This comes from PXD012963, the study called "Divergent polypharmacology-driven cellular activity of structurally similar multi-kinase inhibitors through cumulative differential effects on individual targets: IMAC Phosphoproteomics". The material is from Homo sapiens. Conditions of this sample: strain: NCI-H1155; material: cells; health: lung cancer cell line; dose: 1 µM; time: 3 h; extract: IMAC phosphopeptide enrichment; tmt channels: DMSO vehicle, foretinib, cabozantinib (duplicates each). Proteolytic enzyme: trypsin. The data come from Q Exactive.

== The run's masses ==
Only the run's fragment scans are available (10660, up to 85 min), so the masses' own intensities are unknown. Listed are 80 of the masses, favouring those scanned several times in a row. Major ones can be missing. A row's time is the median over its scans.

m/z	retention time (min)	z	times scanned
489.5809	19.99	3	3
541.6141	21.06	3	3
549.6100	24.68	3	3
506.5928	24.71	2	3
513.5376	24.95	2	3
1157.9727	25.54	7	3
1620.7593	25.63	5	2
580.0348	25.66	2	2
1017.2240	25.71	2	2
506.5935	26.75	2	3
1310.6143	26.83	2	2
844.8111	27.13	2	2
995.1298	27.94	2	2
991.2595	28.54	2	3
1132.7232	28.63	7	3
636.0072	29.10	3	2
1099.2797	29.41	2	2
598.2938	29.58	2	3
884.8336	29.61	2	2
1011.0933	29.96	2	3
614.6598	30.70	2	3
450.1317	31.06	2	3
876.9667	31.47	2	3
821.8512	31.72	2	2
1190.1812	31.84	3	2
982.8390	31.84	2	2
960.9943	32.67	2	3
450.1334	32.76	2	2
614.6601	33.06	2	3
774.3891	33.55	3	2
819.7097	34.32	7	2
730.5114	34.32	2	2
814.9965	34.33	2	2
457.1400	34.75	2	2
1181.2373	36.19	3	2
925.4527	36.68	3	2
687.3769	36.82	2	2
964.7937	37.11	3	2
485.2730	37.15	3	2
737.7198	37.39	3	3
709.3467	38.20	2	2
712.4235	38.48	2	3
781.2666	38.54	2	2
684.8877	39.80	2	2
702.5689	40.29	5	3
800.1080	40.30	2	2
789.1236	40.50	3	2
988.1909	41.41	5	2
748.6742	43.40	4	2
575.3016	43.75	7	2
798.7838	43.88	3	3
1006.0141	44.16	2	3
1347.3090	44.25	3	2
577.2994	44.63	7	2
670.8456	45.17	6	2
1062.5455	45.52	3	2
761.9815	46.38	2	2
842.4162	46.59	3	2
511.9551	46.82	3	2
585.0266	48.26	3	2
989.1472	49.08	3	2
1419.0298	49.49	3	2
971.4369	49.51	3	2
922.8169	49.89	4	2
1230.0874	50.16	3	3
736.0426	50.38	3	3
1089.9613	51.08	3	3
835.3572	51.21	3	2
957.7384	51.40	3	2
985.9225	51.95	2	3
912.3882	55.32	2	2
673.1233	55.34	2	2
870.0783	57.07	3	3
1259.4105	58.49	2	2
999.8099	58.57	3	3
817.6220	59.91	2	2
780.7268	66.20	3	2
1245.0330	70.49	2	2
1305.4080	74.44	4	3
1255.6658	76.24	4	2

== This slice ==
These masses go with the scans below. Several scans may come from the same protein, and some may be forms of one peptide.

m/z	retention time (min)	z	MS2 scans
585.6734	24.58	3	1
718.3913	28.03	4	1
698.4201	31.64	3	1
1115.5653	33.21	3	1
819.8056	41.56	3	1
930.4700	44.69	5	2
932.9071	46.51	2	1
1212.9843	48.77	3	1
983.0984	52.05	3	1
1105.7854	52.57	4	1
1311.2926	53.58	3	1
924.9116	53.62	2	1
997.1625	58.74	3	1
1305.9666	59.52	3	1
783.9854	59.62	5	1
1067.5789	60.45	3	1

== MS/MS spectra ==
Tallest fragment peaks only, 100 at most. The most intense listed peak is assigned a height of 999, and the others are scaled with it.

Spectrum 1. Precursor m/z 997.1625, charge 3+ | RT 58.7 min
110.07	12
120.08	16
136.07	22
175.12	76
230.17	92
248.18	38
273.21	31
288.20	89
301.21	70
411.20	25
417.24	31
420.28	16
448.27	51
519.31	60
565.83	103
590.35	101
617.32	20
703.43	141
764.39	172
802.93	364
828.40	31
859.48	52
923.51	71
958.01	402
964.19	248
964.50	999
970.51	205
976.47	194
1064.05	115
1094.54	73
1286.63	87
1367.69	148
Peptide call: [TMT6plex]-AFAALPSSRPVYDIQS[Phospho]PDFAEELR isolated at M+1 (confidence 99%)
Identified fragments: 958.01 = b16-98^2+, 802.93 = b13^2+, 976.47 = y8, 764.39 = y6, 703.43 = b5, 1064.05 = b18-98^2+, 565.83 = b9^2+, 590.35 = b4, 230.17 = tag ion, 288.20 = y2, 175.12 = y1, 1094.54 = y19-98^2+, 923.51 = b15^2+, 301.21 = b1, 519.31 = b3, 859.48 = b14^2+, 448.27 = b2, 417.24 = y3, 273.21 = a1, 617.32 = y5, 120.08 = immonium F, 420.28 = a2

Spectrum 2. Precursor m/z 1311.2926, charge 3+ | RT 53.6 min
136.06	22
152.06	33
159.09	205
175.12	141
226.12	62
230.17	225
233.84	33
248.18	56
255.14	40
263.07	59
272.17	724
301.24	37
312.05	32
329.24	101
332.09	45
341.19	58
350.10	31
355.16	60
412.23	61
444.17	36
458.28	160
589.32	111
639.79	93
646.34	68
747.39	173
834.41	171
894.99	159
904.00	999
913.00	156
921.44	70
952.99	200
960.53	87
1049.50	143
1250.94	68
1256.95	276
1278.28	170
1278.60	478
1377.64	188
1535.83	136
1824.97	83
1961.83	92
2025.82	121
Peptide call: [TMT6plex]-VEMGTSSQNDVDM[Oxidation]SWIPQETLNQINK[TMT6plex]AS[Phospho]PR isolated at M+2 (confidence 99%)
Identified fragments: 904.00 = y14-98^2+, 272.17 = y2, 230.17 = tag ion, 159.09 = immonium W, 952.99 = y14^2+, 1377.64 = b11, 747.39 = b5, 834.41 = b6, 458.28 = b2, 1049.50 = b8, 175.12 = y1, 589.32 = b3, 329.24 = b1, 960.53 = y15-98^2+, 921.44 = b7, 646.34 = b4, 226.12 = internal-PQ, 412.23 = y4-98, 355.16 = internal-PQE, 263.07 = internal-DM[Oxidation], 341.19 = y3-98, 332.09 = internal-DM[Oxidation]S-18, 255.14 = y2-17, 301.24 = a1, 444.17 = internal-NDVD, 350.10 = internal-DM[Oxidation]S

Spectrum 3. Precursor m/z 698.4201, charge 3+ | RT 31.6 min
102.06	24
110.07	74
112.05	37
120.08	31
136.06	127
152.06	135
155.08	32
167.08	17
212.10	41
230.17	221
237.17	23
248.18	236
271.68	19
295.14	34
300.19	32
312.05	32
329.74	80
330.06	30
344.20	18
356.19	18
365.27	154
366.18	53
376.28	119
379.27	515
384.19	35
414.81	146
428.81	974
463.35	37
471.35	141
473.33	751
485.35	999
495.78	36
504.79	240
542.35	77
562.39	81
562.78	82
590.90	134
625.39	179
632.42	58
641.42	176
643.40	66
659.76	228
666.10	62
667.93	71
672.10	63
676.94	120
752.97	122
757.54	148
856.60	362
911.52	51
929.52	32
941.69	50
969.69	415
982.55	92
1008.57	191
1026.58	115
Peptide call: [TMT6plex]-K[TMT6plex]AVVLPGGTATS[Phospho]PK[TMT6plex] (confidence 98%)
Identified fragments: 485.35 = b5^2+, 428.81 = b4^2+, 473.33 = y2, 379.27 = b3^2+, 969.69 = b5, 856.60 = b4, 230.17 = tag ion, 641.42 = b9^2+, 757.54 = b3, 590.90 = b8^2+, 676.94 = b10^2+, 376.28 = y1, 1026.58 = y9-98, 562.78 = y9^2+, 562.39 = b7^2+, 329.74 = b2^2+, 542.35 = y3-98, 667.93 = b10-18^2+, 643.40 = y4-98, 632.42 = b9-18^2+, 941.69 = a5, 212.10 = internal-PGG, 384.19 = internal-PGGTA, 155.08 = internal-PG, 237.17 = y2^2+, 271.68 = y3-98^2+

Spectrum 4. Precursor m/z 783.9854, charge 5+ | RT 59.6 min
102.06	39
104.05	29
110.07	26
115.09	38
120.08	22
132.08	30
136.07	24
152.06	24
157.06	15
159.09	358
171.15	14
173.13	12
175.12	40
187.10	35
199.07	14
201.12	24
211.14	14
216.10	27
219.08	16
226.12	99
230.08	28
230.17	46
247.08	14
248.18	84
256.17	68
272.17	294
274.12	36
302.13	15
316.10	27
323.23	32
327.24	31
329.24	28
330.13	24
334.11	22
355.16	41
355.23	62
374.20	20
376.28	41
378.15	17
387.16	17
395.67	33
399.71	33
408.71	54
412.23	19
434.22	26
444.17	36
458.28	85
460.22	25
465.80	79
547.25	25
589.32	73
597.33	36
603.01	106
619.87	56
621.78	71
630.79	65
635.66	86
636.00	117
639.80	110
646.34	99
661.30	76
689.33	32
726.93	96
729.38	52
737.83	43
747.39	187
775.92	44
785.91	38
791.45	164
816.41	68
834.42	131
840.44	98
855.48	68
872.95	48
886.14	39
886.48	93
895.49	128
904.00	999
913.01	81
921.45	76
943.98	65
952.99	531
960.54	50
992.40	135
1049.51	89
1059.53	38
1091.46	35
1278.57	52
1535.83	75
Peptide call: [TMT6plex]-VEMGTSSQNDVDMSWIPQETLNQINK[TMT6plex]AS[Phospho]PR isolated at M+2 (confidence 99%)
Identified fragments: 904.00 = y14-98^2+, 952.99 = y14^2+, 159.09 = immonium W, 272.17 = y2, 747.39 = b5, 791.45 = y12-98^2+, 834.42 = b6, 636.00 = y14^3+ 13C, 226.12 = internal-PQ, 646.34 = b4, 840.44 = y12^2+, 726.93 = y11-98^2+, 1049.51 = b8, 635.66 = y14^3+, 458.28 = b2, 921.45 = b7, 589.32 = b3, 855.48 = y13-98^2+, 816.41 = b6-18, 943.98 = y14-18^2+, 619.87 = y9-98^2+, 1278.57 = b10, 729.38 = b5-18, 960.54 = y15-98^2+, 230.17 = tag ion, 775.92 = y11^2+, 355.16 = internal-PQE, 175.12 = y1, 102.06 = immonium E, 444.17 = internal-NDVD, 274.12 = internal-SW, 104.05 = immonium M, 329.24 = b1, 230.08 = internal-ND, 316.10 = internal-DMS-18, 216.10 = internal-SQ, 330.13 = internal-DVD, 334.11 = internal-DMS, 412.23 = y4-98, 219.08 = internal-MS, 211.14 = internal-IP, 247.08 = internal-DM

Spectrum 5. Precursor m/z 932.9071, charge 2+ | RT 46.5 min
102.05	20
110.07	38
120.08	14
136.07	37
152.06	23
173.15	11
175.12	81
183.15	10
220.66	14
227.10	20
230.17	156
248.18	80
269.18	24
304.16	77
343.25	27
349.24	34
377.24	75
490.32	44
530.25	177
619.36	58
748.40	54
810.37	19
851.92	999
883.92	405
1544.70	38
Peptide call: [TMT6plex]-FLEESVSM[Oxidation]S[Phospho]PEER (confidence 70%); else [TMT6plex]-FLEES[Phospho]VSM[Oxidation]SPEER (confidence 15%); else [TMT6plex]-FLEESVS[Phospho]M[Oxidation]SPEER (confidence 10%)
The site of the modification is ambiguous.
Identified fragments for the leading candidate: 883.92 = precursor-98^2+, 530.25 = y4, 230.17 = tag ion, 175.12 = y1, 304.16 = y2, 377.24 = b1, 619.36 = b3, 748.40 = b4, 490.32 = b2, 349.24 = a1, 102.05 = immonium E, 227.10 = internal-PE, 120.08 = immonium F

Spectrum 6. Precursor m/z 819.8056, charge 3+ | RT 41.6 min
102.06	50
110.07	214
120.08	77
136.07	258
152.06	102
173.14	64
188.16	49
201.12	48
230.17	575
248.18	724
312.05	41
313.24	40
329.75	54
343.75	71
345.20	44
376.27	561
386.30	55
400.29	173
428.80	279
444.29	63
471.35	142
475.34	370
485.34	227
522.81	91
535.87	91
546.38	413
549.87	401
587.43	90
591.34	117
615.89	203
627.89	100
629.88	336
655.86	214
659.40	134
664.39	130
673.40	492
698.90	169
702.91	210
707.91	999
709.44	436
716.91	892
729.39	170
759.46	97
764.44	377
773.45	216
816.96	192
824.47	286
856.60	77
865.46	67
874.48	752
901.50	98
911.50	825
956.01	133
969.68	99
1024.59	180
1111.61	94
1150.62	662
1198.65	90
Peptide call: [+229.1629]-K[+229.1629]VIGIEC[+58.0055]SSISDYAVK[+229.1629] (confidence 90%)
Identified fragments: 911.50 = y6, 230.17 = tag ion, 376.27 = y1, 709.44 = y4, 546.38 = y3, 549.87 = b6^2+, 475.34 = y2, 824.47 = y5, 428.80 = b4^2+, 485.34 = b5^2+, 1024.59 = y7, 400.29 = b3^2+, 969.68 = b5, 1111.61 = y8, 587.43 = b1, 1198.65 = y9, 856.60 = b4, 343.75 = b2^2+, 102.06 = immonium E

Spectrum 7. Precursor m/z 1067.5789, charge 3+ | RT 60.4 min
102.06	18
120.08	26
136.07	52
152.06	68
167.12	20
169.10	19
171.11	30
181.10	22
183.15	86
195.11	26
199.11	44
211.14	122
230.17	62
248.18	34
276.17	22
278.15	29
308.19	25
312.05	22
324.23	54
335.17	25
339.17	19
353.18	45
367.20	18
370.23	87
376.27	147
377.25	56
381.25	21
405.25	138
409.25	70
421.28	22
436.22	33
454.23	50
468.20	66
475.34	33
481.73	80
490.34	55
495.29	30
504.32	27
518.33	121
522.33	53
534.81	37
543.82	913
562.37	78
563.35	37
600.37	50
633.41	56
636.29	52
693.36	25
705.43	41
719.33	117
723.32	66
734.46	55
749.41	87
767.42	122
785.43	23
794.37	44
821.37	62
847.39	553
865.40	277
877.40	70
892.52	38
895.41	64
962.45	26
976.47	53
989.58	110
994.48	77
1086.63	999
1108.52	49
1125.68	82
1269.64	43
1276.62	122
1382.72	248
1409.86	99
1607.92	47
Peptide call: unknown

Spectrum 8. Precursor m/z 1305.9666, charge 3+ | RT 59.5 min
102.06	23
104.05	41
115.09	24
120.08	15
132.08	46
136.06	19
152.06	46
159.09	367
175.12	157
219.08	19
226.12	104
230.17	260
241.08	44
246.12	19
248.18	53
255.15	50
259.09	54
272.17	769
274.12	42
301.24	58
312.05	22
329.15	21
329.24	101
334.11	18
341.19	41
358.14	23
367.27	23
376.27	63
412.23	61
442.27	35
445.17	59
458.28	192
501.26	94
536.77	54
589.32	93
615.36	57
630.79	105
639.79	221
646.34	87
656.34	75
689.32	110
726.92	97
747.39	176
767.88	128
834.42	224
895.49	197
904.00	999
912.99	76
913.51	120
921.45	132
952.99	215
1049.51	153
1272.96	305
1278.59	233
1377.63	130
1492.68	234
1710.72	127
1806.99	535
Peptide call: [TMT6plex]-VEMGTSSQNDVDMSWIPQETLNQINK[TMT6plex]AS[Phospho]PR isolated at M+2 (confidence 99%)
Identified fragments: 904.00 = y14-98^2+, 272.17 = y2, 1806.99 = y14-98, 159.09 = immonium W, 230.17 = tag ion, 1492.68 = b12, 1278.59 = b10, 834.42 = b6, 952.99 = y14^2+, 458.28 = b2, 747.39 = b5, 175.12 = y1, 1049.51 = b8, 921.45 = b7, 226.12 = internal-PQ, 329.24 = b1, 726.92 = y11-98^2+, 589.32 = b3, 646.34 = b4, 412.23 = y4-98, 445.17 = internal-SQND, 301.24 = a1, 255.15 = y2-17, 274.12 = internal-SW, 341.19 = y3-98, 104.05 = immonium M, 442.27 = y6-98^2+, 102.06 = immonium E, 358.14 = internal-QND, 329.15 = internal-NDV, 246.12 = internal-SW-28, 219.08 = internal-MS, 334.11 = internal-DMS

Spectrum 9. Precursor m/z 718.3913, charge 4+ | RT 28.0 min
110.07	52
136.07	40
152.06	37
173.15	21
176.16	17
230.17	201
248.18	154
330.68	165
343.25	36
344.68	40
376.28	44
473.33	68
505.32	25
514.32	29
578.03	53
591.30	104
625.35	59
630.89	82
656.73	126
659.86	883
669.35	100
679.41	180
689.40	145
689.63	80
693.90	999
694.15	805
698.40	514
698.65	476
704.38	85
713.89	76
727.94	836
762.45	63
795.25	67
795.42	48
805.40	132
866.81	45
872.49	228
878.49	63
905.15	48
Peptide call: [TMT6plex]-LSMEDSK[TMT6plex]S[Phospho]PPPK[TMT6plex]ATEEK[TMT6plex] (confidence 99%)
Identified fragments: 693.90 = precursor-98^4+, 659.86 = b8-98^2+, 727.94 = y9^2+, 694.15 = precursor-98^4+ 13C, 230.17 = tag ion, 679.41 = y8^2+, 689.40 = y12^3+, 805.40 = b5, 630.89 = y7^2+, 713.89 = precursor-18^4+, 762.45 = y10-98^2+, 625.35 = b7^2+, 376.28 = y1, 343.25 = b1, 505.32 = y2

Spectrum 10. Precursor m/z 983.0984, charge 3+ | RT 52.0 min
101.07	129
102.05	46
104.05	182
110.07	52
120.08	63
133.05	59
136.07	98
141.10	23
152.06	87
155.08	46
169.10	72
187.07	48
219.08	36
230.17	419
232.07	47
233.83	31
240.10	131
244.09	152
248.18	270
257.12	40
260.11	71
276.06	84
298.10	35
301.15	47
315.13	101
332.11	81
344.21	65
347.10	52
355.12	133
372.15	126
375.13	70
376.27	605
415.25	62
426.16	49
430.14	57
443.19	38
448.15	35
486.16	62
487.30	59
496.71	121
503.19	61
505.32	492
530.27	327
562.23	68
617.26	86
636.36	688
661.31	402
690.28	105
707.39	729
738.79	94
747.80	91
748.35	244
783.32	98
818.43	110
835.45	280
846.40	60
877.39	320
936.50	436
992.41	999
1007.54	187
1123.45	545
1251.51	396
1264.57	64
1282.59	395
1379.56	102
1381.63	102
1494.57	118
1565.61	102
Peptide call: [+229.1629]-NADMSEDMQQDAVDC[+58.0055]ATQAMEK[+229.1629] (confidence 90%)
Identified fragments: 992.41 = b7, 707.39 = y4, 636.36 = y3, 376.27 = y1, 1123.45 = b8, 505.32 = y2, 936.50 = y6, 230.17 = tag ion, 661.31 = b4, 1251.51 = b9, 530.27 = b3, 877.39 = b6, 835.45 = y5, 748.35 = b5, 1007.54 = y7, 104.05 = immonium M, 244.09 = internal-QD, 101.07 = immonium Q, 372.15 = internal-QQD, 818.43 = y5-17, 1379.56 = b10, 332.11 = internal-SED, 260.11 = internal-MQ, 375.13 = internal-DMQ, 344.21 = b1, 415.25 = b2, 503.19 = internal-DMQQ, 487.30 = y2-18, 187.07 = internal-AD, 301.15 = internal-ATQ, 102.05 = immonium E, 257.12 = internal-QQ, 443.19 = internal-QQDA, 219.08 = internal-MS

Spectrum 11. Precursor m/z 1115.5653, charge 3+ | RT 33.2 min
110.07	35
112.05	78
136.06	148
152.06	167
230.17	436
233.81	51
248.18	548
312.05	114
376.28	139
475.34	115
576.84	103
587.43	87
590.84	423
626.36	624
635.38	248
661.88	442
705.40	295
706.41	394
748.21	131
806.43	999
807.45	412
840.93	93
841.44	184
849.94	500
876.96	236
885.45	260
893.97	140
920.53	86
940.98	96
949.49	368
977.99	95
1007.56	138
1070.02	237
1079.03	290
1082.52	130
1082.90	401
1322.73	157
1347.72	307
Peptide call: [+229.1629]-K[+229.1629]GGSYTQAASSDSAQGSDVS[+79.9663]LTAC[+58.0055]K[+229.1629]V isolated at M+1 (confidence 45%); else [+229.1629]-K[+229.1629]GGSYTQAASSDSAQGSDVSLT[+79.9663]AC[+58.0055]K[+229.1629]V isolated at M+1 (confidence 35%); else [+229.1629]-K[+229.1629]GGSYTQAASSDSAQGS[+79.9663]DVSLTAC[+58.0055]K[+229.1629]V isolated at M+1 (confidence 10%)
The site of the modification is ambiguous.
Identified fragments for the leading candidate: 806.43 = b12^2+, 626.36 = b8^2+, 849.94 = b13^2+, 661.88 = b9^2+, 230.17 = tag ion, 590.84 = b7^2+, 949.49 = b15^2+, 705.40 = b10^2+, 1079.03 = b18^2+, 885.45 = b14^2+, 1070.02 = b18-18^2+, 876.96 = b14-17^2+, 841.44 = b13-17^2+, 1322.73 = b9, 475.34 = y2, 940.98 = b15-17^2+, 977.99 = b16^2+, 840.93 = b13-18^2+, 587.43 = b1

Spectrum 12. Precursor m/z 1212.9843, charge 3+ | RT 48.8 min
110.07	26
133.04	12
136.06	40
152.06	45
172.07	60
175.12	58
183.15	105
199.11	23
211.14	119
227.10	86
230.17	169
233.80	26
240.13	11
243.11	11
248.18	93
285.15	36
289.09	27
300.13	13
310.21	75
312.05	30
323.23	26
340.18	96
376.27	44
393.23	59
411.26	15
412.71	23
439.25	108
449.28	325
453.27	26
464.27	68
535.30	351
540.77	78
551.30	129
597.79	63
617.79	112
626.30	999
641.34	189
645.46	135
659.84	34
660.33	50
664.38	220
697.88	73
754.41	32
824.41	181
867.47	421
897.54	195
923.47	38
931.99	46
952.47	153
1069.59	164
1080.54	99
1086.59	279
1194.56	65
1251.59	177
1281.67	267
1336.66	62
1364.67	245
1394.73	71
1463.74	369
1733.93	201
Peptide call: [+229.1629]-YASIC[+58.0055]QQNGIVPIVEPEILPDGDHDLK[+229.1629]R isolated at M+1 (confidence 55%); else [+229.1629]-YASIC[+58.0055]QQN[+0.9840]GIVPIVEPEILPDGDHDLK[+229.1629]R (confidence 30%); else something unlisted (confidence 15%)
The 1 Da shift has two readings: isotope or deamidation.
Identified fragments for the leading candidate: 867.47 = y13^2+, 535.30 = y7^2+, 449.28 = y5^2+, 1086.59 = y17^2+, 1281.67 = y9, 664.38 = b4, 1733.93 = y13, 897.54 = y5, 641.34 = y9^2+, 230.17 = tag ion, 1069.59 = y7, 645.46 = y3, 551.30 = b3, 211.14 = internal-PI, 439.25 = internal-PIVE, 183.15 = internal-PI-28, 340.18 = internal-PEI, 227.10 = internal-EP, 310.21 = internal-IVP, 697.88 = y10^2+, 464.27 = b2, 172.07 = internal-NG, 393.23 = b1, 175.12 = y1, 931.99 = y14^2+, 923.47 = y14-17^2+, 285.15 = internal-NGI, 754.41 = y11^2+, 453.27 = internal-PEIL, 110.07 = immonium H, 323.23 = y3^2+, 199.11 = internal-EP-28, 300.13 = internal-QNG, 243.11 = internal-QN

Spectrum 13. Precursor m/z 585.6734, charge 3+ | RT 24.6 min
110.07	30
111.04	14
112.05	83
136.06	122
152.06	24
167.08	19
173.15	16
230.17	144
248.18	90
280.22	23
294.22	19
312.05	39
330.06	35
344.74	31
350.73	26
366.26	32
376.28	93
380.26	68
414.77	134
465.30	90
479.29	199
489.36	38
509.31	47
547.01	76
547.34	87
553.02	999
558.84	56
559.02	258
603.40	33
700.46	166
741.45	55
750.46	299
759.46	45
Peptide call: [TMT6plex]-K[TMT6plex]TAS[Phospho]EPNLK[TMT6plex] (confidence 99%)
Identified fragments: 553.02 = precursor-98^3+, 479.29 = b5-98^2+, 700.46 = y4, 230.17 = tag ion, 414.77 = b4-98^2+, 376.28 = y1, 380.26 = b3^2+, 489.36 = y2, 603.40 = y3, 344.74 = b2^2+, 350.73 = y4^2+, 294.22 = b1^2+

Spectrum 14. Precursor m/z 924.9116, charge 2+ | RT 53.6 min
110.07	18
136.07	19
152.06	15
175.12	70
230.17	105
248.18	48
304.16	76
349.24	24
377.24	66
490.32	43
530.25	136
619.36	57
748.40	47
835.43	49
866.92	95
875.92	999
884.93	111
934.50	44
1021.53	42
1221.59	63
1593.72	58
Peptide call: [TMT6plex]-FLEESVSMS[Phospho]PEER (confidence 98%)
Identified fragments: 875.92 = precursor-98^2+, 530.25 = y4, 230.17 = tag ion, 304.16 = y2, 175.12 = y1, 377.24 = b1, 1221.59 = b9-98, 619.36 = b3, 835.43 = b5, 748.40 = b4, 934.50 = b6, 490.32 = b2, 1021.53 = b7, 349.24 = a1

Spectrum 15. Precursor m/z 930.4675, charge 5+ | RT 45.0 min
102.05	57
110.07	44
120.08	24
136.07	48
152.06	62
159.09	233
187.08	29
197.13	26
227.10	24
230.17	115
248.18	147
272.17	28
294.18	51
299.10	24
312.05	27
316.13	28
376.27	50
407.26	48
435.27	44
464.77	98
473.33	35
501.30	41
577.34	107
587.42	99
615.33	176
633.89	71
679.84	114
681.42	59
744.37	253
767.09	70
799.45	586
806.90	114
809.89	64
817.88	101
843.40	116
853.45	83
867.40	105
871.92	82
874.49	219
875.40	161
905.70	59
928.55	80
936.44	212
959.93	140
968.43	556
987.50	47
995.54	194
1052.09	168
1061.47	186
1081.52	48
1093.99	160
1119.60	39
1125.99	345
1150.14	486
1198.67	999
Peptide call: [TMT6plex]-K[TMT6plex]PEDWDEEM[Oxidation]DGEWEPPVIQNPEYK[TMT6plex]GEWK[TMT6plex]PR isolated at M+2 (confidence 99%)
Identified fragments: 1198.67 = y16^2+, 799.45 = y16^3+, 968.43 = b12^2+, 1150.14 = y15^2+, 1125.99 = b14^2+, 744.37 = b8^2+, 159.09 = immonium W, 874.49 = y10^2+, 995.54 = y12^2+, 1061.47 = b13^2+, 615.33 = b6^2+, 1052.09 = y13^2+, 875.40 = b10^2+, 230.17 = tag ion, 679.84 = b7^2+, 817.88 = b9^2+, 587.42 = b1, 464.77 = b4^2+, 928.55 = b4, 767.09 = y15^3+, 102.05 = immonium E, 294.18 = internal-PPV, 407.26 = b3^2+, 316.13 = internal-EW, 272.17 = y2, 197.13 = internal-PV, 227.10 = internal-PE

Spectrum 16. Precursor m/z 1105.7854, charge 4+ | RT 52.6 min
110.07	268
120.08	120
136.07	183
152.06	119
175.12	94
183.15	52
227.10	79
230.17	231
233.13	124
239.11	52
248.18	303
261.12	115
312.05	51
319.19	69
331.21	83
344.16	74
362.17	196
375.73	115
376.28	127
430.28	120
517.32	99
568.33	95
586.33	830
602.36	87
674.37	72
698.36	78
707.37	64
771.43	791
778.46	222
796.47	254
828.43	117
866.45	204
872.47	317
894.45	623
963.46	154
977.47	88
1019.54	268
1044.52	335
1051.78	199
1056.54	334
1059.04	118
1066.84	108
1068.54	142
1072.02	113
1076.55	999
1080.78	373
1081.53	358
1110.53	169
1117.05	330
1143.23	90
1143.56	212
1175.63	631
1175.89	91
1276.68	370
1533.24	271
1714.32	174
Peptide call: [TMT6plex]-TVSS[Phospho]PIPYTPSPSSSRPIS[Phospho]PGLSYASHTVGFTPPTSLTR isolated at M+1 (confidence 65%); else [TMT6plex]-TVSS[Phospho]PIPYTPS[Phospho]PSSSRPISPGLSYASHTVGFTPPTSLTR isolated at M+1 (confidence 25%)
The site of the modification is ambiguous.
Identified fragments for the leading candidate: 1076.55 = y10, 586.33 = b4-98, 771.43 = y7, 1175.63 = y11, 894.45 = b6, 1276.68 = y12, 1117.05 = b19-98^2+, 872.47 = y8, 110.07 = immonium H, 1019.54 = y9, 796.47 = b6-98, 230.17 = tag ion, 1143.56 = y32^3+, 866.45 = a6, 362.17 = internal-PYT, 233.13 = internal-PY-28, 120.08 = immonium F, 430.28 = b2, 261.12 = internal-PY, 517.32 = b3, 175.12 = y1, 1175.89 = y33^3+, 977.47 = b16^2+, 331.21 = b1, 698.36 = y13-18^2+, 344.16 = internal-PYT-18, 674.37 = y6, 707.37 = y13^2+, 239.11 = internal-HT

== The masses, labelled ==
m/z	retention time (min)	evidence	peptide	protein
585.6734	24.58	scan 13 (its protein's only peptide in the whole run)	[TMT6plex]-K[TMT6plex]TAS[Phospho]EPNLK[TMT6plex]	HDAC9 (or a close relative) (rests on one peptide)
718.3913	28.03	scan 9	[TMT6plex]-LSMEDSK[TMT6plex]S[Phospho]PPPK[TMT6plex]ATEEK[TMT6plex]	RPRD1B
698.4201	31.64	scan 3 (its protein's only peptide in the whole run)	[TMT6plex]-K[TMT6plex]AVVLPGGTATS[Phospho]PK[TMT6plex]	ZNF687 (rests on one peptide)
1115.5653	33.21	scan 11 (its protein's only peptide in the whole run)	[+229.1629]-K[+229.1629]GGSYTQAASSDSAQGSDVS[+79.9663]LTAC[+58.0055]K[+229.1629]V isolated at M+1 (site uncertain)	HLA-A (rests on one peptide)
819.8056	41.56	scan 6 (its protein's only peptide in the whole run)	[+229.1629]-K[+229.1629]VIGIEC[+58.0055]SSISDYAVK[+229.1629]	PRMT1 (rests on one peptide)
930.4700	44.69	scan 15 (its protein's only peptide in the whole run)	[TMT6plex]-K[TMT6plex]PEDWDEEM[Oxidation]DGEWEPPVIQNPEYK[TMT6plex]GEWK[TMT6plex]PR isolated at M+2	CALR (rests on one peptide)
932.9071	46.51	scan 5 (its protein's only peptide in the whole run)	[TMT6plex]-FLEESVSM[Oxidation]S[Phospho]PEER (site uncertain)	UCHL3 (rests on one peptide)
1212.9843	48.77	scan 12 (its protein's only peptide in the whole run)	[+229.1629]-YASIC[+58.0055]QQNGIVPIVEPEILPDGDHDLK[+229.1629]R isolated at M+1 (uncertain)	ALDOA (or a close relative) (rests on one peptide)
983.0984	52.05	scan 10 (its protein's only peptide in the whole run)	[+229.1629]-NADMSEDMQQDAVDC[+58.0055]ATQAMEK[+229.1629]	DYNLL2 (rests on one peptide)
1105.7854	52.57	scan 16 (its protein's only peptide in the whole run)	[TMT6plex]-TVSS[Phospho]PIPYTPSPSSSRPIS[Phospho]PGLSYASHTVGFTPPTSLTR isolated at M+1 (site uncertain)	CCDC6 (rests on one peptide)
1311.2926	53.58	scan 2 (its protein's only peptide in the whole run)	[TMT6plex]-VEMGTSSQNDVDM[Oxidation]SWIPQETLNQINK[TMT6plex]AS[Phospho]PR isolated at M+2	SSR1 (rests on one peptide)
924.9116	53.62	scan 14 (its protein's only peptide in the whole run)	[TMT6plex]-FLEESVSMS[Phospho]PEER	UCHL3 (rests on one peptide)
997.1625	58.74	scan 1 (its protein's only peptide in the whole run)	[TMT6plex]-AFAALPSSRPVYDIQS[Phospho]PDFAEELR isolated at M+1	SCRIB (rests on one peptide)
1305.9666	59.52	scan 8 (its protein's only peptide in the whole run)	[TMT6plex]-VEMGTSSQNDVDMSWIPQETLNQINK[TMT6plex]AS[Phospho]PR isolated at M+2	SSR1 (rests on one peptide)
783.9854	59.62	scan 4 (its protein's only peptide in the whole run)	[TMT6plex]-VEMGTSSQNDVDMSWIPQETLNQINK[TMT6plex]AS[Phospho]PR isolated at M+2	SSR1 (rests on one peptide)
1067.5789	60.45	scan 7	unlabelled	-